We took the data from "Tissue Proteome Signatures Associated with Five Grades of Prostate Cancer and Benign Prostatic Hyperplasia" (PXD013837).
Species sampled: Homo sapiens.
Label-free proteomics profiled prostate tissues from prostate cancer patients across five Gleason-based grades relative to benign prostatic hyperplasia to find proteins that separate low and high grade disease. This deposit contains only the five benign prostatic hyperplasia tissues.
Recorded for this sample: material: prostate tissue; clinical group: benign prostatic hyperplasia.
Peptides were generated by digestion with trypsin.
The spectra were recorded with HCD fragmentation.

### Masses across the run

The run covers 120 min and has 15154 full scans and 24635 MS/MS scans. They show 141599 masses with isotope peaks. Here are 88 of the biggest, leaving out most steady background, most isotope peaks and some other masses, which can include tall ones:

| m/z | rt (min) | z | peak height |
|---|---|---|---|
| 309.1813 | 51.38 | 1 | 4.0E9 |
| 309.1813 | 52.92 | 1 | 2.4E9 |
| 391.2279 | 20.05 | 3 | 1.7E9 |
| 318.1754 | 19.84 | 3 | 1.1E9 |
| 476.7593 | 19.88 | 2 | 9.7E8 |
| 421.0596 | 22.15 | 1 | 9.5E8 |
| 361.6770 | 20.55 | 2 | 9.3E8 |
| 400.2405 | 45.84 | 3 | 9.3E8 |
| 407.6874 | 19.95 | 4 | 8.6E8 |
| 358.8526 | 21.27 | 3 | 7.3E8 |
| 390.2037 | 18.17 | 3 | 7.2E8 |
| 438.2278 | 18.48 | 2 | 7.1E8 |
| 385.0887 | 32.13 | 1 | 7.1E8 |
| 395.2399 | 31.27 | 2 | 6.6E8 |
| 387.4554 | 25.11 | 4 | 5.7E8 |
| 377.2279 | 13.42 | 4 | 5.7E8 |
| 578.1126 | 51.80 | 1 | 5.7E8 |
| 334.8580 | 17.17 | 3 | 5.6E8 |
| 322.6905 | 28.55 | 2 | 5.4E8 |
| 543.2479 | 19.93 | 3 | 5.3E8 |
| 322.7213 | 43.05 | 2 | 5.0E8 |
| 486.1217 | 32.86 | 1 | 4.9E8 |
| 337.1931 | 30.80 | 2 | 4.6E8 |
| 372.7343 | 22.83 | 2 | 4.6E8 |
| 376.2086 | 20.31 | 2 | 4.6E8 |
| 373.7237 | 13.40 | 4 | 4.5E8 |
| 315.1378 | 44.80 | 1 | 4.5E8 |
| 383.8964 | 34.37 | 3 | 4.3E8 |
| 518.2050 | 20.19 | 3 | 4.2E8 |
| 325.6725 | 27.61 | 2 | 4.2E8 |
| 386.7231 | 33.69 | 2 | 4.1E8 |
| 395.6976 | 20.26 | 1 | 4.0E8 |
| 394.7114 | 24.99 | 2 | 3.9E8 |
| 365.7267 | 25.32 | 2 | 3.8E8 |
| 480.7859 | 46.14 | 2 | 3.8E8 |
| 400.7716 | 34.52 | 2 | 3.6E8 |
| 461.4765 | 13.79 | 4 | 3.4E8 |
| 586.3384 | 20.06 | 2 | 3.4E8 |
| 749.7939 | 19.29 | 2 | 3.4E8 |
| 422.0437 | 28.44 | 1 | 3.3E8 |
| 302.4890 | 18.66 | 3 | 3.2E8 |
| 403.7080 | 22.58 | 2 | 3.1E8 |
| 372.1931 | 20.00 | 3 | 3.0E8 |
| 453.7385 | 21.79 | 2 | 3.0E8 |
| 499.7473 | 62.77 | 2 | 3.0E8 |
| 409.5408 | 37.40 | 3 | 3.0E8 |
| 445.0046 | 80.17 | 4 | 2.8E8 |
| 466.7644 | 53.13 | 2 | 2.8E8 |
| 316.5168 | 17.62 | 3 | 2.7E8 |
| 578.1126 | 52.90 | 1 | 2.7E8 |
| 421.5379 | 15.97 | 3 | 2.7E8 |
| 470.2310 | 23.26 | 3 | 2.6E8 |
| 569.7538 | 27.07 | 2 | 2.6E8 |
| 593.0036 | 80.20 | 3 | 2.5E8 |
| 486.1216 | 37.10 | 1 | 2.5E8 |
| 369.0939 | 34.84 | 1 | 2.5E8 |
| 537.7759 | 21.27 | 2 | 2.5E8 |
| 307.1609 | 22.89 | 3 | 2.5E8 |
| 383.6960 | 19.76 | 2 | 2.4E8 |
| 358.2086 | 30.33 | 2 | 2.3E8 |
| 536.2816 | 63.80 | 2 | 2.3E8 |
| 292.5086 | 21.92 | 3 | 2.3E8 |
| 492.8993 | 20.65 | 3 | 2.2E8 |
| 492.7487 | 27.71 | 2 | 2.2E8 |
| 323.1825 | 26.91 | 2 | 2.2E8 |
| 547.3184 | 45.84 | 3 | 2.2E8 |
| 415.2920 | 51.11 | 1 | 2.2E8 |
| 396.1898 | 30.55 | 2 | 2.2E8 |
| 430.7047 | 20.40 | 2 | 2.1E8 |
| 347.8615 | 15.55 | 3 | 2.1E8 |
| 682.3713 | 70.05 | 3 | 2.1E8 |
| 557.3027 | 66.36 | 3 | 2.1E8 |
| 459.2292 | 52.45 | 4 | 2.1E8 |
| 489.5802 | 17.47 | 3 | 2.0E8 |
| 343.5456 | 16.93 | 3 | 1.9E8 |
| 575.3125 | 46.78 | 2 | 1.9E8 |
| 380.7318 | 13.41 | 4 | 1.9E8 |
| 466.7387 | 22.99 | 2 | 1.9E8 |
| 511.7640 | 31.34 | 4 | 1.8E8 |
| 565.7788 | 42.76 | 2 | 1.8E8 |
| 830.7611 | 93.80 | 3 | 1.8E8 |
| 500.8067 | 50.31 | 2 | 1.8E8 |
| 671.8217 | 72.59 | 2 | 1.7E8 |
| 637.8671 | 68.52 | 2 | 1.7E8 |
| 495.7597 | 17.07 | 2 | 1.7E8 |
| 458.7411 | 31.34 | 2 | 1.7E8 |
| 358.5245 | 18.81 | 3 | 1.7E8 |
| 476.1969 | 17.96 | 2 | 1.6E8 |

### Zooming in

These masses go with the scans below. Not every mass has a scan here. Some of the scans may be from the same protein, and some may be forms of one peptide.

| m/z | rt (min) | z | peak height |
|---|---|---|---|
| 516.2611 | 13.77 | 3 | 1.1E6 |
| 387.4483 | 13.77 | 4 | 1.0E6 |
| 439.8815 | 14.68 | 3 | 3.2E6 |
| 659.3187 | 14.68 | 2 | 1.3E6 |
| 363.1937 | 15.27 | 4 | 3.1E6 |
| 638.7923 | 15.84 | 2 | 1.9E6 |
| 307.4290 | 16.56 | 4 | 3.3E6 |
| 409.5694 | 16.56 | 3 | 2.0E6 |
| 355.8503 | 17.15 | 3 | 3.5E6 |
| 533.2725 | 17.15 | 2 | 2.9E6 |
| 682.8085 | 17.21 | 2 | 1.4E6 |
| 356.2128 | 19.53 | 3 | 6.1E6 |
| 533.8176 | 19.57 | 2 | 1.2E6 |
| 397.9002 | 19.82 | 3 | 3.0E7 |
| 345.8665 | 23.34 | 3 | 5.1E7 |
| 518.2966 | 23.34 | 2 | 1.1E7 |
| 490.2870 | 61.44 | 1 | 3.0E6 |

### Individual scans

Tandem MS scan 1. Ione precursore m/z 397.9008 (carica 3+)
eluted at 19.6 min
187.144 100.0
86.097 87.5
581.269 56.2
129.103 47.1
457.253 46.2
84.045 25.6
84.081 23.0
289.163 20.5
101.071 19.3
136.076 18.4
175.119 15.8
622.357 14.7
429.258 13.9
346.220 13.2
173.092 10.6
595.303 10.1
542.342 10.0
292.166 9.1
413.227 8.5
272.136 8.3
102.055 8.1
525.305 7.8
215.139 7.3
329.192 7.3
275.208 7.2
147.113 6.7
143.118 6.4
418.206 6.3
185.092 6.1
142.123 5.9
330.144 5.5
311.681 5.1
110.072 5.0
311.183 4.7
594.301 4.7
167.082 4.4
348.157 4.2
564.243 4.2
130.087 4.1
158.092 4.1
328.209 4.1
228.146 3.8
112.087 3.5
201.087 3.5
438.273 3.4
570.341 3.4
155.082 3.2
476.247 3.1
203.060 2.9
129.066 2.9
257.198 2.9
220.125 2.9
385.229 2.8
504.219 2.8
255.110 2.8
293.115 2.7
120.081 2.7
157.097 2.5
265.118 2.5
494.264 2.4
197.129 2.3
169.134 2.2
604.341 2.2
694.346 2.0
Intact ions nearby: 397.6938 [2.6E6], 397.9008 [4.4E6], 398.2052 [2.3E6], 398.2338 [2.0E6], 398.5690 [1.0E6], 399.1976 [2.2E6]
Peptide: RATQIPSYKK
Probability correct: 99%
Source protein: Prostatic acid phosphatase (ACP3, P15309)
Marked peaks:
187.144 100.0 ?
86.097 87.5 L/I immonium
581.269 56.2 ?
129.103 47.1 y1-18
457.253 46.2 b4
84.045 25.6 Q-17 immonium
84.081 23.0 K-17 immonium
289.163 20.5 ?
101.071 19.3 Q immonium
136.076 18.4 Y immonium
175.119 15.8 ?
622.357 14.7 y5
429.258 13.9 a4
346.220 13.2 ?
173.092 10.6 ?
595.303 10.1 ?
542.342 10.0 a5
292.166 9.1 ?
413.227 8.5 ?
272.136 8.3 ?
102.055 8.1 ?
525.305 7.8 y4
215.139 7.3 ?
329.192 7.3 b3
275.208 7.2 y2
147.113 6.7 y1
143.118 6.4 ?
418.206 6.3 ?
185.092 6.1 ?
142.123 5.9 ?
330.144 5.5 internal-PSY-18
311.681 5.1 y5(2+)
110.072 5.0 ?
311.183 4.7 b3-18
594.301 4.7 ?
167.082 4.4 ?
348.157 4.2 internal-PSY
564.243 4.2 ?
130.087 4.1 y1-17
158.092 4.1 ?
328.209 4.1 ?
228.146 3.8 b2
112.087 3.5 R-17 immonium
201.087 3.5 ?
438.273 3.4 y3
570.341 3.4 b5
155.082 3.2 ?
476.247 3.1 ?
203.060 2.9 ?
129.066 2.9 ?
257.198 2.9 y2-18
220.125 2.9 b4-18(2+)
385.229 2.8 ?
504.219 2.8 ?
255.110 2.8 ?
293.115 2.7 ?
120.081 2.7 ?
157.097 2.5 ?
265.118 2.5 ?
494.264 2.4 ?
197.129 2.3 ?
169.134 2.2 ?
604.341 2.2 y5-18
694.346 2.0 ?

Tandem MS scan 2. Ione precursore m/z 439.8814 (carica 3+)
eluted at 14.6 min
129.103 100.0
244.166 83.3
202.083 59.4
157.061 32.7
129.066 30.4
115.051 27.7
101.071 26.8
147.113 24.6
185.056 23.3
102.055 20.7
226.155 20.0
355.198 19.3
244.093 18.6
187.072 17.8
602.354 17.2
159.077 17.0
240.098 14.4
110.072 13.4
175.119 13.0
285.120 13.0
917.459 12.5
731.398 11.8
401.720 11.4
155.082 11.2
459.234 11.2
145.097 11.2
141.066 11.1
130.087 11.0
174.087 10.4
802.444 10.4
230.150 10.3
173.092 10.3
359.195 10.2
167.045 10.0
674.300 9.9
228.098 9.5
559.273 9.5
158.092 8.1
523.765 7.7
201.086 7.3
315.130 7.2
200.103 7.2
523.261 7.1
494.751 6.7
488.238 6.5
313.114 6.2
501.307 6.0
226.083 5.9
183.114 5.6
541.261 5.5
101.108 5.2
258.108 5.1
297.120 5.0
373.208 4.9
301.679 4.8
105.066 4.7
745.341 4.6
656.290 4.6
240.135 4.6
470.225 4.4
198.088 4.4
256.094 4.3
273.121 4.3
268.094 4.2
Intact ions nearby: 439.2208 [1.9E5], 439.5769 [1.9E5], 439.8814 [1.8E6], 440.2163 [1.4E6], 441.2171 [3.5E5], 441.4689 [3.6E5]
Peptide: SNAGADAETKEPK
Probability correct: 99%
Source protein: Acrosomal protein KIAA1210 (KIAA1210, Q9ULL0)
Marked peaks:
129.103 100.0 y1-18
244.166 83.3 y2
202.083 59.4 b2
157.061 32.7 ?
129.066 30.4 ?
115.051 27.7 ?
101.071 26.8 ?
147.113 24.6 y1
185.056 23.3 b2-17
102.055 20.7 E immonium
226.155 20.0 y2-18
355.198 19.3 y3-18
244.093 18.6 internal-GAD
187.072 17.8 ?
602.354 17.2 y5
159.077 17.0 ?
240.098 14.4 ?
110.072 13.4 ?
175.119 13.0 ?
285.120 13.0 ?
917.459 12.5 y8
731.398 11.8 y6
401.720 11.4 y7(2+)
155.082 11.2 ?
459.234 11.2 y8(2+)
145.097 11.2 ?
141.066 11.1 ?
130.087 11.0 y1-17
174.087 10.4 a2
802.444 10.4 ?
230.150 10.3 ?
173.092 10.3 ?
359.195 10.2 internal-ETK
167.045 10.0 ?
674.300 9.9 ?
228.098 9.5 ?
559.273 9.5 ?
158.092 8.1 ?
523.765 7.7 y10(2+) 13C
201.086 7.3 ?
315.130 7.2 internal-AGAD
200.103 7.2 internal-AGA
523.261 7.1 y10(2+)
494.751 6.7 y9(2+)
488.238 6.5 internal-ETKE
313.114 6.2 b4-17
501.307 6.0 y4
226.083 5.9 ?
183.114 5.6 ?
541.261 5.5 ?
101.108 5.2 K immonium
258.108 5.1 internal-ADA
297.120 5.0 ?
373.208 4.9 y3
301.679 4.8 y5(2+)
105.066 4.7 ?
745.341 4.6 ?
656.290 4.6 ?
240.135 4.6 ?
470.225 4.4 ?
198.088 4.4 ?
256.094 4.3 b3-17
273.121 4.3 b3
268.094 4.2 ?

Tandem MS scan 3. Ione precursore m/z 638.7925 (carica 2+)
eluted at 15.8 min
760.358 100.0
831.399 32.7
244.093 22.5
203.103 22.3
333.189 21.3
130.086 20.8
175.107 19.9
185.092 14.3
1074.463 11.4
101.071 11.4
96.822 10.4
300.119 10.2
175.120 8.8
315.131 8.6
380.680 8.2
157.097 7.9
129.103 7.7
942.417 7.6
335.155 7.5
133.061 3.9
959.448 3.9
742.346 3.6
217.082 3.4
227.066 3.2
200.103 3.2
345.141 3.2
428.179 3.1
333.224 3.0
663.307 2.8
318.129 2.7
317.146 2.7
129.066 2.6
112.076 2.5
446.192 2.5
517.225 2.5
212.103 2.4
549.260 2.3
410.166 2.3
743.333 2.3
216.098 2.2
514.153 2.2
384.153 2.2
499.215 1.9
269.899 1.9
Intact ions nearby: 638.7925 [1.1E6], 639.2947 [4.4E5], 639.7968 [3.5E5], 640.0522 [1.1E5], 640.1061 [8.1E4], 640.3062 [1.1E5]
Peptide: TTDQAPNTDASR
Probability correct: 99%
Source protein: Acrosomal protein KIAA1210 (KIAA1210, Q9ULL0)
Marked peaks:
760.358 100.0 y7
831.399 32.7 y8
244.093 22.5 internal-DQ
203.103 22.3 b2
333.189 21.3 y3
130.086 20.8 ?
175.107 19.9 a2
185.092 14.3 b2-18
1074.463 11.4 y10
101.071 11.4 Q immonium
96.822 10.4 ?
300.119 10.2 b3-18
175.120 8.8 y1
315.131 8.6 internal-DQA
380.680 8.2 y7(2+)
157.097 7.9 ?
129.103 7.7 ?
942.417 7.6 y9-17
335.155 7.5 ?
133.061 3.9 ?
959.448 3.9 y9
742.346 3.6 y7-18
217.082 3.4 internal-TD
227.066 3.2 ?
200.103 3.2 internal-QA
345.141 3.2 internal-TDQ
428.179 3.1 b4-18
333.224 3.0 ?
663.307 2.8 y6
318.129 2.7 b3
317.146 2.7 ?
129.066 2.6 ?
112.076 2.5 ?
446.192 2.5 b4
517.225 2.5 b5
212.103 2.4 internal-PN
549.260 2.3 y5
410.166 2.3 ?
743.333 2.3 y7-17
216.098 2.2 internal-NT
514.153 2.2 ?
384.153 2.2 ?
499.215 1.9 b5-18
269.899 1.9 ?

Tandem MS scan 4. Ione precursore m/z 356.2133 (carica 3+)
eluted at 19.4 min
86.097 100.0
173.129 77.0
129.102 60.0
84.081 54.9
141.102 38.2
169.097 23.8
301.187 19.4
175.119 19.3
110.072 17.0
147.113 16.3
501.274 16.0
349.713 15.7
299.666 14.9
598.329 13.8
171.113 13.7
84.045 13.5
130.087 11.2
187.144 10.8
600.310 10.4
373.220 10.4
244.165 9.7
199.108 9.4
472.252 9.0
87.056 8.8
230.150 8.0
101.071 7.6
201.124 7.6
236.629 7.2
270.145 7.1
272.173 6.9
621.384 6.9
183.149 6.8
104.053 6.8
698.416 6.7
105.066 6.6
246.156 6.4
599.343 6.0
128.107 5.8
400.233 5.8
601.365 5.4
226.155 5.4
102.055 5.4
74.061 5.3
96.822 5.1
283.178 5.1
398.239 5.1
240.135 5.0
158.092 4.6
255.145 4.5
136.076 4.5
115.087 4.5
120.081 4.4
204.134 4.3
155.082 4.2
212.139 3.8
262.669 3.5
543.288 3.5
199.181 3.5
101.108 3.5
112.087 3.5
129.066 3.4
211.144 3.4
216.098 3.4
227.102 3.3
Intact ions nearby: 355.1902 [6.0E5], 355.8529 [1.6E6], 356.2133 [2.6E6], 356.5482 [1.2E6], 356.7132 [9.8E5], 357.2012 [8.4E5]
Peptide: SIPAPATKPGK
Probability correct: 99%
Source protein: Acrosomal protein KIAA1210 (KIAA1210, Q9ULL0)
Marked peaks:
86.097 100.0 L/I immonium
173.129 77.0 a2
129.102 60.0 y1-18
84.081 54.9 K-17 immonium
141.102 38.2 ?
169.097 23.8 ?
301.187 19.4 y3
175.119 19.3 ?
110.072 17.0 ?
147.113 16.3 y1
501.274 16.0 ?
349.713 15.7 y7(2+)
299.666 14.9 ?
598.329 13.8 ?
171.113 13.7 ?
84.045 13.5 ?
130.087 11.2 y1-17
187.144 10.8 ?
600.310 10.4 ?
373.220 10.4 ?
244.165 9.7 ?
199.108 9.4 ?
472.252 9.0 ?
87.056 8.8 ?
230.150 8.0 ?
101.071 7.6 ?
201.124 7.6 b2
236.629 7.2 ?
270.145 7.1 internal-PAT
272.173 6.9 ?
621.384 6.9 ?
183.149 6.8 ?
104.053 6.8 ?
698.416 6.7 y7
105.066 6.6 ?
246.156 6.4 ?
599.343 6.0 ?
128.107 5.8 ?
400.233 5.8 ?
601.365 5.4 y6
226.155 5.4 ?
102.055 5.4 ?
74.061 5.3 y1(2+)
96.822 5.1 ?
283.178 5.1 y3-18
398.239 5.1 internal-PATK
240.135 5.0 internal-APA
158.092 4.6 ?
255.145 4.5 ?
136.076 4.5 ?
115.087 4.5 ?
120.081 4.4 ?
204.134 4.3 y2
155.082 4.2 ?
212.139 3.8 ?
262.669 3.5 ?
543.288 3.5 ?
199.181 3.5 ?
101.108 3.5 K immonium
112.087 3.5 ?
129.066 3.4 ?
211.144 3.4 ?
216.098 3.4 ?
227.102 3.3 ?

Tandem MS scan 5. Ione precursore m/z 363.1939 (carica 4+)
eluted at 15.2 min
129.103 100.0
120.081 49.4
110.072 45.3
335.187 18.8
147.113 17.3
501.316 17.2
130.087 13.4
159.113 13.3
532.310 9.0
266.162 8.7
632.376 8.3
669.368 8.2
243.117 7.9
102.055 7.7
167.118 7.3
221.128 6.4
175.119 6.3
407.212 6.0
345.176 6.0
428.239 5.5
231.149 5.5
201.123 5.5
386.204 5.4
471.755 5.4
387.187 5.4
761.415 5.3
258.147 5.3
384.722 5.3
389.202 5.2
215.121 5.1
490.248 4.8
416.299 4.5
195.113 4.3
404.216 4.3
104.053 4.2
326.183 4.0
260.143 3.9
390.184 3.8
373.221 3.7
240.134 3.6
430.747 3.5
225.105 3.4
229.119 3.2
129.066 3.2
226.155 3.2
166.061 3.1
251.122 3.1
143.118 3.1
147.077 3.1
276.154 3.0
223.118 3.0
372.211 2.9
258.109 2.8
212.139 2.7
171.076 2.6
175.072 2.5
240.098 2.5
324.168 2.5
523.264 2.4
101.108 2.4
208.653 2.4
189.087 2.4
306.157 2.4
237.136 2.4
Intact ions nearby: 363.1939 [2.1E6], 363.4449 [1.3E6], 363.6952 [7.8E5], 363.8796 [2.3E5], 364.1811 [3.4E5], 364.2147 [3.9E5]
Peptide: KMFTSSVHKQEK
Probability correct: 99%
Source protein: Acrosomal protein KIAA1210 (KIAA1210, Q9ULL0)
Marked peaks:
129.103 100.0 y1-18
120.081 49.4 F immonium
110.072 45.3 H immonium
335.187 18.8 y5(2+)
147.113 17.3 y1
501.316 17.2 ?
130.087 13.4 y1-17
159.113 13.3 ?
532.310 9.0 y4
266.162 8.7 internal-HK
632.376 8.3 ?
669.368 8.2 y5
243.117 7.9 b2-17
102.055 7.7 E immonium
167.118 7.3 ?
221.128 6.4 ?
175.119 6.3 ?
407.212 6.0 b3
345.176 6.0 ?
428.239 5.5 y7(2+)
231.149 5.5 ?
201.123 5.5 ?
386.204 5.4 y3-18
471.755 5.4 y8(2+)
387.187 5.4 y3-17
761.415 5.3 ?
258.147 5.3 y2-18
384.722 5.3 y6(2+)
389.202 5.2 b3-18
215.121 5.1 ?
490.248 4.8 b4-18
416.299 4.5 ?
195.113 4.3 ?
404.216 4.3 y3
104.053 4.2 M immonium
326.183 4.0 y5-18(2+)
260.143 3.9 b2
390.184 3.8 b3-17
373.221 3.7 ?
240.134 3.6 ?
430.747 3.5 ?
225.105 3.4 ?
229.119 3.2 ?
129.066 3.2 ?
226.155 3.2 ?
166.061 3.1 ?
251.122 3.1 ?
143.118 3.1 ?
147.077 3.1 internal-SS-28
276.154 3.0 y2
223.118 3.0 ?
372.211 2.9 ?
258.109 2.8 internal-QE
212.139 2.7 ?
171.076 2.6 internal-TS-18
175.072 2.5 internal-SS
240.098 2.5 internal-QE-18
324.168 2.5 internal-SVH
523.264 2.4 internal-HKQE
101.108 2.4 a1
208.653 2.4 ?
189.087 2.4 internal-TS
306.157 2.4 internal-SVH-18
237.136 2.4 internal-VH

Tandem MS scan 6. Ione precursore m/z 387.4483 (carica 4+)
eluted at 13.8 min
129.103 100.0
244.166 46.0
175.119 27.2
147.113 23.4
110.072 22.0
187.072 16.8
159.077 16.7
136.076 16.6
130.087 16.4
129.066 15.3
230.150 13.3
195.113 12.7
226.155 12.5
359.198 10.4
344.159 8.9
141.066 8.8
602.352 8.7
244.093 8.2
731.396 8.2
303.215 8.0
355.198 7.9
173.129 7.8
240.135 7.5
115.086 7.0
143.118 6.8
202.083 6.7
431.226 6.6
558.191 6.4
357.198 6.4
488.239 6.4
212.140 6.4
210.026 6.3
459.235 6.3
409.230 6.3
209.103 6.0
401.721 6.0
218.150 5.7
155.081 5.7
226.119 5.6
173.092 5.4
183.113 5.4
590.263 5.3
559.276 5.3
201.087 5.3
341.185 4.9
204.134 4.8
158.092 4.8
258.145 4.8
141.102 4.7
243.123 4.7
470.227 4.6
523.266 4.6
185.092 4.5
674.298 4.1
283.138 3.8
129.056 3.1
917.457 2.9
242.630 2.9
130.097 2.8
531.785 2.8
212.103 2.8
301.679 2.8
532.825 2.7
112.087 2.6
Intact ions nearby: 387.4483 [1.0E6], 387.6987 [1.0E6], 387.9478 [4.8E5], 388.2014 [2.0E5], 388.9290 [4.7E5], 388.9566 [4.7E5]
Relative to scan 2, the neutral mass is about 229.14 Da heavier. Recurring here: that scan's y2, y5, y5(2+), y6, y7(2+), y8, y8(2+) and y10(2+). Shifted by that mass: that scan's b2 to 431.226 (b4 here).
Peptide: TKSNAGADAETKEPK
Probability correct: 99%
Source protein: Acrosomal protein KIAA1210 (KIAA1210, Q9ULL0)
Marked peaks:
129.103 100.0 y1-18
244.166 46.0 y2
175.119 27.2 ?
147.113 23.4 y1
110.072 22.0 ?
187.072 16.8 ?
159.077 16.7 ?
136.076 16.6 ?
130.087 16.4 y1-17
129.066 15.3 ?
230.150 13.3 b2
195.113 12.7 ?
226.155 12.5 y2-18
359.198 10.4 ?
344.159 8.9 ?
141.066 8.8 ?
602.352 8.7 y5
244.093 8.2 internal-GAD
731.396 8.2 y6
303.215 8.0 ?
355.198 7.9 y3-18
173.129 7.8 ?
240.135 7.5 ?
115.086 7.0 ?
143.118 6.8 ?
202.083 6.7 ?
431.226 6.6 b4
558.191 6.4 ?
357.198 6.4 y6-18(2+)
488.239 6.4 internal-ETKE
212.140 6.4 b2-18
210.026 6.3 ?
459.235 6.3 y8(2+)
409.230 6.3 ?
209.103 6.0 ?
401.721 6.0 y7(2+)
218.150 5.7 ?
155.081 5.7 ?
226.119 5.6 ?
173.092 5.4 ?
183.113 5.4 ?
590.263 5.3 ?
559.276 5.3 ?
201.087 5.3 ?
341.185 4.9 ?
204.134 4.8 ?
158.092 4.8 ?
258.145 4.8 ?
141.102 4.7 ?
243.123 4.7 b5-17(2+)
470.227 4.6 ?
523.266 4.6 y10(2+)
185.092 4.5 ?
674.298 4.1 ?
283.138 3.8 ?
129.056 3.1 ?
917.457 2.9 y8
242.630 2.9 b5-18(2+)
130.097 2.8 ?
531.785 2.8 ?
212.103 2.8 ?
301.679 2.8 y5(2+)
532.825 2.7 ?
112.087 2.6 ?

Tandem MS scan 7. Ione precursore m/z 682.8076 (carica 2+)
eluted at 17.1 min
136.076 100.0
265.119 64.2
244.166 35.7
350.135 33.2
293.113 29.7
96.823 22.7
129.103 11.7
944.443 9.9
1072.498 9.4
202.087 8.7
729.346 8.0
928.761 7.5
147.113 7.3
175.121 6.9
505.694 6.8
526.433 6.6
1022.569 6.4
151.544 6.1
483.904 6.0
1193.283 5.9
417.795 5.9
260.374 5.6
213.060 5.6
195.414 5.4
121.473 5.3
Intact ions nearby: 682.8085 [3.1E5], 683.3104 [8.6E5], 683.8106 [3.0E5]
Peptide: YEGAGSANENQPK
Probability correct: 99%
Source protein: Acrosomal protein KIAA1210 (KIAA1210, Q9ULL0)
Marked peaks:
136.076 100.0 Y immonium
265.119 64.2 a2
244.166 35.7 y2
350.135 33.2 b3
293.113 29.7 b2
96.823 22.7 ?
129.103 11.7 y1-18
944.443 9.9 y9
1072.498 9.4 y11
202.087 8.7 ?
729.346 8.0 y6
928.761 7.5 ?
147.113 7.3 y1
175.121 6.9 ?
505.694 6.8 ?
526.433 6.6 ?
1022.569 6.4 ?
151.544 6.1 ?
483.904 6.0 ?
1193.283 5.9 ?
417.795 5.9 ?
260.374 5.6 ?
213.060 5.6 ?
195.414 5.4 ?
121.473 5.3 ?

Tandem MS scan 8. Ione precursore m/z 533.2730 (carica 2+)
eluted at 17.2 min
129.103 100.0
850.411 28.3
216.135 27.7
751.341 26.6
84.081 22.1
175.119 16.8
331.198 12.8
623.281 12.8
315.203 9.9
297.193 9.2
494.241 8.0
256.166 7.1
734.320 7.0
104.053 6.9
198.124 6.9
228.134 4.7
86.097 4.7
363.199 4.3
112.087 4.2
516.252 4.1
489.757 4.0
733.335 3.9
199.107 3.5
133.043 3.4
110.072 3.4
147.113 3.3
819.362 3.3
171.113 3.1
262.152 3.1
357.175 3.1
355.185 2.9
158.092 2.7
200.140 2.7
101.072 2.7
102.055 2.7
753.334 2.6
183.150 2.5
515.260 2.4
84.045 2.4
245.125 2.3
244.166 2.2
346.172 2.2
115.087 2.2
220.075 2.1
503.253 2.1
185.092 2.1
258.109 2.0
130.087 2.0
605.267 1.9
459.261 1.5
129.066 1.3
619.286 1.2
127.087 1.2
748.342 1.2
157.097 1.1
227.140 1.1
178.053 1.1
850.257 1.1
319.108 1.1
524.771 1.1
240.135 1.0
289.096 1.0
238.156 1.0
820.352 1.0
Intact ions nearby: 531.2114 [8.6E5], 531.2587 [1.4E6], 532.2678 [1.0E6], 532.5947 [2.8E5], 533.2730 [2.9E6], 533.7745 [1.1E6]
Peptide: SKVQEMTSR
Probability correct: 99%
Source protein: Acrosomal protein KIAA1210 (KIAA1210, Q9ULL0)
Marked peaks:
129.103 100.0 ?
850.411 28.3 y7
216.135 27.7 b2
751.341 26.6 y6
84.081 22.1 K-17 immonium
175.119 16.8 y1
331.198 12.8 ?
623.281 12.8 y5
315.203 9.9 b3
297.193 9.2 b3-18
494.241 8.0 y4
256.166 7.1 ?
734.320 7.0 y6-17
104.053 6.9 M immonium
198.124 6.9 b2-18
228.134 4.7 internal-VQ
86.097 4.7 ?
363.199 4.3 y3
112.087 4.2 R-17 immonium
516.252 4.1 ?
489.757 4.0 y8(2+)
733.335 3.9 y6-18
199.107 3.5 b2-17
133.043 3.4 ?
110.072 3.4 ?
147.113 3.3 ?
819.362 3.3 ?
171.113 3.1 ?
262.152 3.1 y2
357.175 3.1 internal-VQE
355.185 2.9 ?
158.092 2.7 y1-17
200.140 2.7 internal-VQ-28
101.072 2.7 Q immonium
102.055 2.7 E immonium
753.334 2.6 ?
183.150 2.5 ?
515.260 2.4 ?
84.045 2.4 E-18 immonium
245.125 2.3 y2-17
244.166 2.2 ?
346.172 2.2 y3-17
115.087 2.2 ?
220.075 2.1 ?
503.253 2.1 ?
185.092 2.1 ?
258.109 2.0 internal-QE
130.087 2.0 ?
605.267 1.9 y5-18
459.261 1.5 ?
129.066 1.3 ?
619.286 1.2 ?
127.087 1.2 ?
748.342 1.2 ?
157.097 1.1 ?
227.140 1.1 ?
178.053 1.1 ?
850.257 1.1 ?
319.108 1.1 ?
524.771 1.1 ?
240.135 1.0 ?
289.096 1.0 ?
238.156 1.0 ?
820.352 1.0 ?

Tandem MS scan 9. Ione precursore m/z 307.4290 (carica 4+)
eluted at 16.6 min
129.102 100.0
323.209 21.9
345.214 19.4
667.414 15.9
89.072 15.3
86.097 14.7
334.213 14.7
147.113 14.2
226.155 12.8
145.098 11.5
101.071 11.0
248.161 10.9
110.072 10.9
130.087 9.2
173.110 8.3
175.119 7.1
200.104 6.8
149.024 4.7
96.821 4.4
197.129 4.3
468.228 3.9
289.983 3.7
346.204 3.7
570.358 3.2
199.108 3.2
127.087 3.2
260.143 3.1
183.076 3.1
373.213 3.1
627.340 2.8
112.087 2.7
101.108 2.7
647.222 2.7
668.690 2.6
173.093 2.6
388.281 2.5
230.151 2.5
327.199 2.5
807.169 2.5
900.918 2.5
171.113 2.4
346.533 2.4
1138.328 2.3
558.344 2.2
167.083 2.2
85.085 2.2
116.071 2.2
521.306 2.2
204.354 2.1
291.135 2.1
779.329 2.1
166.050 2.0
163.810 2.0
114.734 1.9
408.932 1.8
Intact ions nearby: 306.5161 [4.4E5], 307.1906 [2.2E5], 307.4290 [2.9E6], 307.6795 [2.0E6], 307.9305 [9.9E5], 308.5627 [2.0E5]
Peptide: TAQMKPPKPTK
Probability correct: 99%
Source protein: Acrosomal protein KIAA1210 (KIAA1210, Q9ULL0)
Marked peaks:
129.102 100.0 y1-18
323.209 21.9 internal-KPP
345.214 19.4 y3
667.414 15.9 y6
89.072 15.3 ?
86.097 14.7 ?
334.213 14.7 y6(2+)
147.113 14.2 y1
226.155 12.8 ?
145.098 11.5 a2
101.071 11.0 Q immonium
248.161 10.9 y2
110.072 10.9 ?
130.087 9.2 y1-17
173.110 8.3 y3(2+)
175.119 7.1 ?
200.104 6.8 ?
149.024 4.7 ?
96.821 4.4 ?
197.129 4.3 ?
468.228 3.9 ?
289.983 3.7 ?
346.204 3.7 ?
570.358 3.2 y5
199.108 3.2 ?
127.087 3.2 ?
260.143 3.1 ?
183.076 3.1 ?
373.213 3.1 ?
627.340 2.8 ?
112.087 2.7 ?
101.108 2.7 K immonium
647.222 2.7 ?
668.690 2.6 ?
173.093 2.6 b2
388.281 2.5 ?
230.151 2.5 y2-18
327.199 2.5 y3-18
807.169 2.5 ?
900.918 2.5 ?
171.113 2.4 ?
346.533 2.4 ?
1138.328 2.3 ?
558.344 2.2 ?
167.083 2.2 ?
85.085 2.2 ?
116.071 2.2 y2-17(2+)
521.306 2.2 internal-PPKPT
204.354 2.1 ?
291.135 2.1 ?
779.329 2.1 ?
166.050 2.0 ?
163.810 2.0 ?
114.734 1.9 ?
408.932 1.8 ?

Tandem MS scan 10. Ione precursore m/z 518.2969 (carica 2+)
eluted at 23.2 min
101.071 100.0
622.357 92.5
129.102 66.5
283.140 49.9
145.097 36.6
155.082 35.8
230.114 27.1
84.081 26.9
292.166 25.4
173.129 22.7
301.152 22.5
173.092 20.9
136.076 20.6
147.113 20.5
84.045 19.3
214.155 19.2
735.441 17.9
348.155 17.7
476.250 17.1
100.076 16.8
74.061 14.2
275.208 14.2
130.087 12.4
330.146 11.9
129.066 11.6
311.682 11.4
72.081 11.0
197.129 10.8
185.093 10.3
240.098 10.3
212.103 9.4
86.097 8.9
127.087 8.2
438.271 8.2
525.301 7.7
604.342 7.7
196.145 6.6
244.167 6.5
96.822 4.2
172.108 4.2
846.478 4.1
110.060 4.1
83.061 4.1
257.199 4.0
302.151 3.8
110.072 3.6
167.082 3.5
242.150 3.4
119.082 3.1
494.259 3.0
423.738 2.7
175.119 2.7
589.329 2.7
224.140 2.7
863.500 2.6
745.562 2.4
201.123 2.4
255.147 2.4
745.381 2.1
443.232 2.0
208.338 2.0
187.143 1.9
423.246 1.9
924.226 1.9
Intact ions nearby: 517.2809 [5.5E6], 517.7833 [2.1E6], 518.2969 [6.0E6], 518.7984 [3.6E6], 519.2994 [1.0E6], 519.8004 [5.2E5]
Compared with scan 1, this peptide measures about 156.10 Da lighter. Recurring here: scan 1's y1, y2, y3, y4, y5 and y5(2+). Moved by the same mass: scan 1's b3 to 173.092 (b2 here), b4 to 301.152 (b3 here).
Peptide: ATQIPSYKK
Probability correct: 99%
Source protein: Prostatic acid phosphatase (ACP3, P15309)
Marked peaks:
101.071 100.0 Q immonium
622.357 92.5 y5
129.102 66.5 y1-18
283.140 49.9 b3-18
145.097 36.6 a2
155.082 35.8 b2-18
230.114 27.1 internal-TQ
84.081 26.9 K-17 immonium
292.166 25.4 internal-YK
173.129 22.7 ?
301.152 22.5 b3
173.092 20.9 b2
136.076 20.6 Y immonium
147.113 20.5 y1
84.045 19.3 Q-17 immonium
214.155 19.2 internal-QI-28
735.441 17.9 y6
348.155 17.7 internal-PSY
476.250 17.1 internal-PSYK
100.076 16.8 ?
74.061 14.2 T immonium
275.208 14.2 y2
130.087 12.4 y1-17
330.146 11.9 internal-PSY-18
129.066 11.6 ?
311.682 11.4 y5(2+)
72.081 11.0 ?
197.129 10.8 ?
185.093 10.3 internal-PS
240.098 10.3 ?
212.103 9.4 internal-TQ-18
86.097 8.9 L/I immonium
127.087 8.2 ?
438.271 8.2 y3
525.301 7.7 y4
604.342 7.7 y5-18
196.145 6.6 ?
244.167 6.5 ?
96.822 4.2 ?
172.108 4.2 ?
846.478 4.1 y7-17
110.060 4.1 ?
83.061 4.1 ?
257.199 4.0 y2-18
302.151 3.8 ?
110.072 3.6 ?
167.082 3.5 internal-PS-18
242.150 3.4 internal-QI
119.082 3.1 ?
494.259 3.0 b5-17
423.738 2.7 y7-17(2+)
175.119 2.7 ?
589.329 2.7 ?
224.140 2.7 ?
863.500 2.6 y7
745.562 2.4 ?
201.123 2.4 ?
255.147 2.4 ?
745.381 2.1 ?
443.232 2.0 ?
208.338 2.0 ?
187.143 1.9 ?
423.246 1.9 y7-18(2+)
924.226 1.9 ?

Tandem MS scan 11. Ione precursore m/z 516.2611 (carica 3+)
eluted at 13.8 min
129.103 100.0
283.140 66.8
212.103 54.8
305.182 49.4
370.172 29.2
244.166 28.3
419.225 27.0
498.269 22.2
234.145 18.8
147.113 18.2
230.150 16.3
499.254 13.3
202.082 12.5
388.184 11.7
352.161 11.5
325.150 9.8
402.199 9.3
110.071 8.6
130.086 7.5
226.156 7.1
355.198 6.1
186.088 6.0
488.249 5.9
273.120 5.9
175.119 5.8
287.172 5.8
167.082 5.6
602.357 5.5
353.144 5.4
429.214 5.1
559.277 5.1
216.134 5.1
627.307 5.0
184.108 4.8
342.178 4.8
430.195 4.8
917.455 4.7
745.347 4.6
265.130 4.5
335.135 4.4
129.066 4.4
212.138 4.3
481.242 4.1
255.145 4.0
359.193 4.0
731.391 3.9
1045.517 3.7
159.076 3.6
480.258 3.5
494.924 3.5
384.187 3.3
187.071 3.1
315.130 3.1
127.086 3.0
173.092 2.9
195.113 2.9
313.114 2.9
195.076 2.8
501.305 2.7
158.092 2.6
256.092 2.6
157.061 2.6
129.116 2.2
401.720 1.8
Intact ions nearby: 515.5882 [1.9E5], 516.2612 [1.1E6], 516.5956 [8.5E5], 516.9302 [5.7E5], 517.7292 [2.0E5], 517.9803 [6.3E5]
Same neutral mass as scan 6, in a different charge state and at about the same time. Recurring here: scan 6's b2, y1, y2, y5, y6, y7(2+) and y8.
Peptide: TKSNAGADAETKEPK
Probability correct: 99%
Source protein: Acrosomal protein KIAA1210 (KIAA1210, Q9ULL0)
Marked peaks:
129.103 100.0 y1-18
283.140 66.8 ?
212.103 54.8 ?
305.182 49.4 ?
370.172 29.2 ?
244.166 28.3 y2
419.225 27.0 ?
498.269 22.2 ?
234.145 18.8 ?
147.113 18.2 y1
230.150 16.3 b2
499.254 13.3 ?
202.082 12.5 ?
388.184 11.7 ?
352.161 11.5 ?
325.150 9.8 ?
402.199 9.3 ?
110.071 8.6 ?
130.086 7.5 y1-17
226.156 7.1 y2-18
355.198 6.1 y3-18
186.088 6.0 ?
488.249 5.9 ?
273.120 5.9 ?
175.119 5.8 ?
287.172 5.8 ?
167.082 5.6 ?
602.357 5.5 y5
353.144 5.4 ?
429.214 5.1 ?
559.277 5.1 ?
216.134 5.1 ?
627.307 5.0 ?
184.108 4.8 ?
342.178 4.8 ?
430.195 4.8 ?
917.455 4.7 y8
745.347 4.6 b8
265.130 4.5 ?
335.135 4.4 ?
129.066 4.4 ?
212.138 4.3 b2-18
481.242 4.1 ?
255.145 4.0 ?
359.193 4.0 ?
731.391 3.9 y6
1045.517 3.7 y10
159.076 3.6 ?
480.258 3.5 ?
494.924 3.5 ?
384.187 3.3 ?
187.071 3.1 ?
315.130 3.1 ?
127.086 3.0 ?
173.092 2.9 ?
195.113 2.9 ?
313.114 2.9 ?
195.076 2.8 ?
501.305 2.7 y4
158.092 2.6 ?
256.092 2.6 ?
157.061 2.6 ?
129.116 2.2 ?
401.720 1.8 y7(2+)

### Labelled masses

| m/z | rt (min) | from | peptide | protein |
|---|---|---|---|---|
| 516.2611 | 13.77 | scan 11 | TKSNAGADAETKEPK | KIAA1210 |
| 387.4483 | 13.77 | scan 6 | TKSNAGADAETKEPK | KIAA1210 |
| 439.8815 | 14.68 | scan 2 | SNAGADAETKEPK | KIAA1210 |
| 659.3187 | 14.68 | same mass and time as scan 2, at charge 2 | SNAGADAETKEPK | KIAA1210 |
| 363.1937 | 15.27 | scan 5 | KMFTSSVHKQEK | KIAA1210 |
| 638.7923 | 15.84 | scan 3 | TTDQAPNTDASR | KIAA1210 |
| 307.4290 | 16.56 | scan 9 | TAQMKPPKPTK | KIAA1210 |
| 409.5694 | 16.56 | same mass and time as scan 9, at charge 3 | TAQMKPPKPTK | KIAA1210 |
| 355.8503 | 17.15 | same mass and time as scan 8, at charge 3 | SKVQEMTSR | KIAA1210 |
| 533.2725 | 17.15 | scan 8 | SKVQEMTSR | KIAA1210 |
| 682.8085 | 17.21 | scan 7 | YEGAGSANENQPK | KIAA1210 |
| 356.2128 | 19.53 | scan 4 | SIPAPATKPGK | KIAA1210 |
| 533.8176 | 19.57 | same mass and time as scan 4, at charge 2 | SIPAPATKPGK | KIAA1210 |
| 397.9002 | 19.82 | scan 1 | RATQIPSYKK | ACP3 |
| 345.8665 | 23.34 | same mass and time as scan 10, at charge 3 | ATQIPSYKK | ACP3 |
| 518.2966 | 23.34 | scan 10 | ATQIPSYKK | ACP3 |
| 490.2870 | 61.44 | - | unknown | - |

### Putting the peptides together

- Scans 1 and 10: 2 peptides of Prostatic acid phosphatase (ACP3, P15309). These scans cover residues 273-282 of its 386 residues.
- Scans 2, 3, 4, 5, 6, 7, 8, 9 and 11: 8 peptides of Acrosomal protein KIAA1210 (KIAA1210, Q9ULL0). These scans cover residues 512-523, 1165-1173, 1421-1431 and 1600-1650 of its 1709 residues.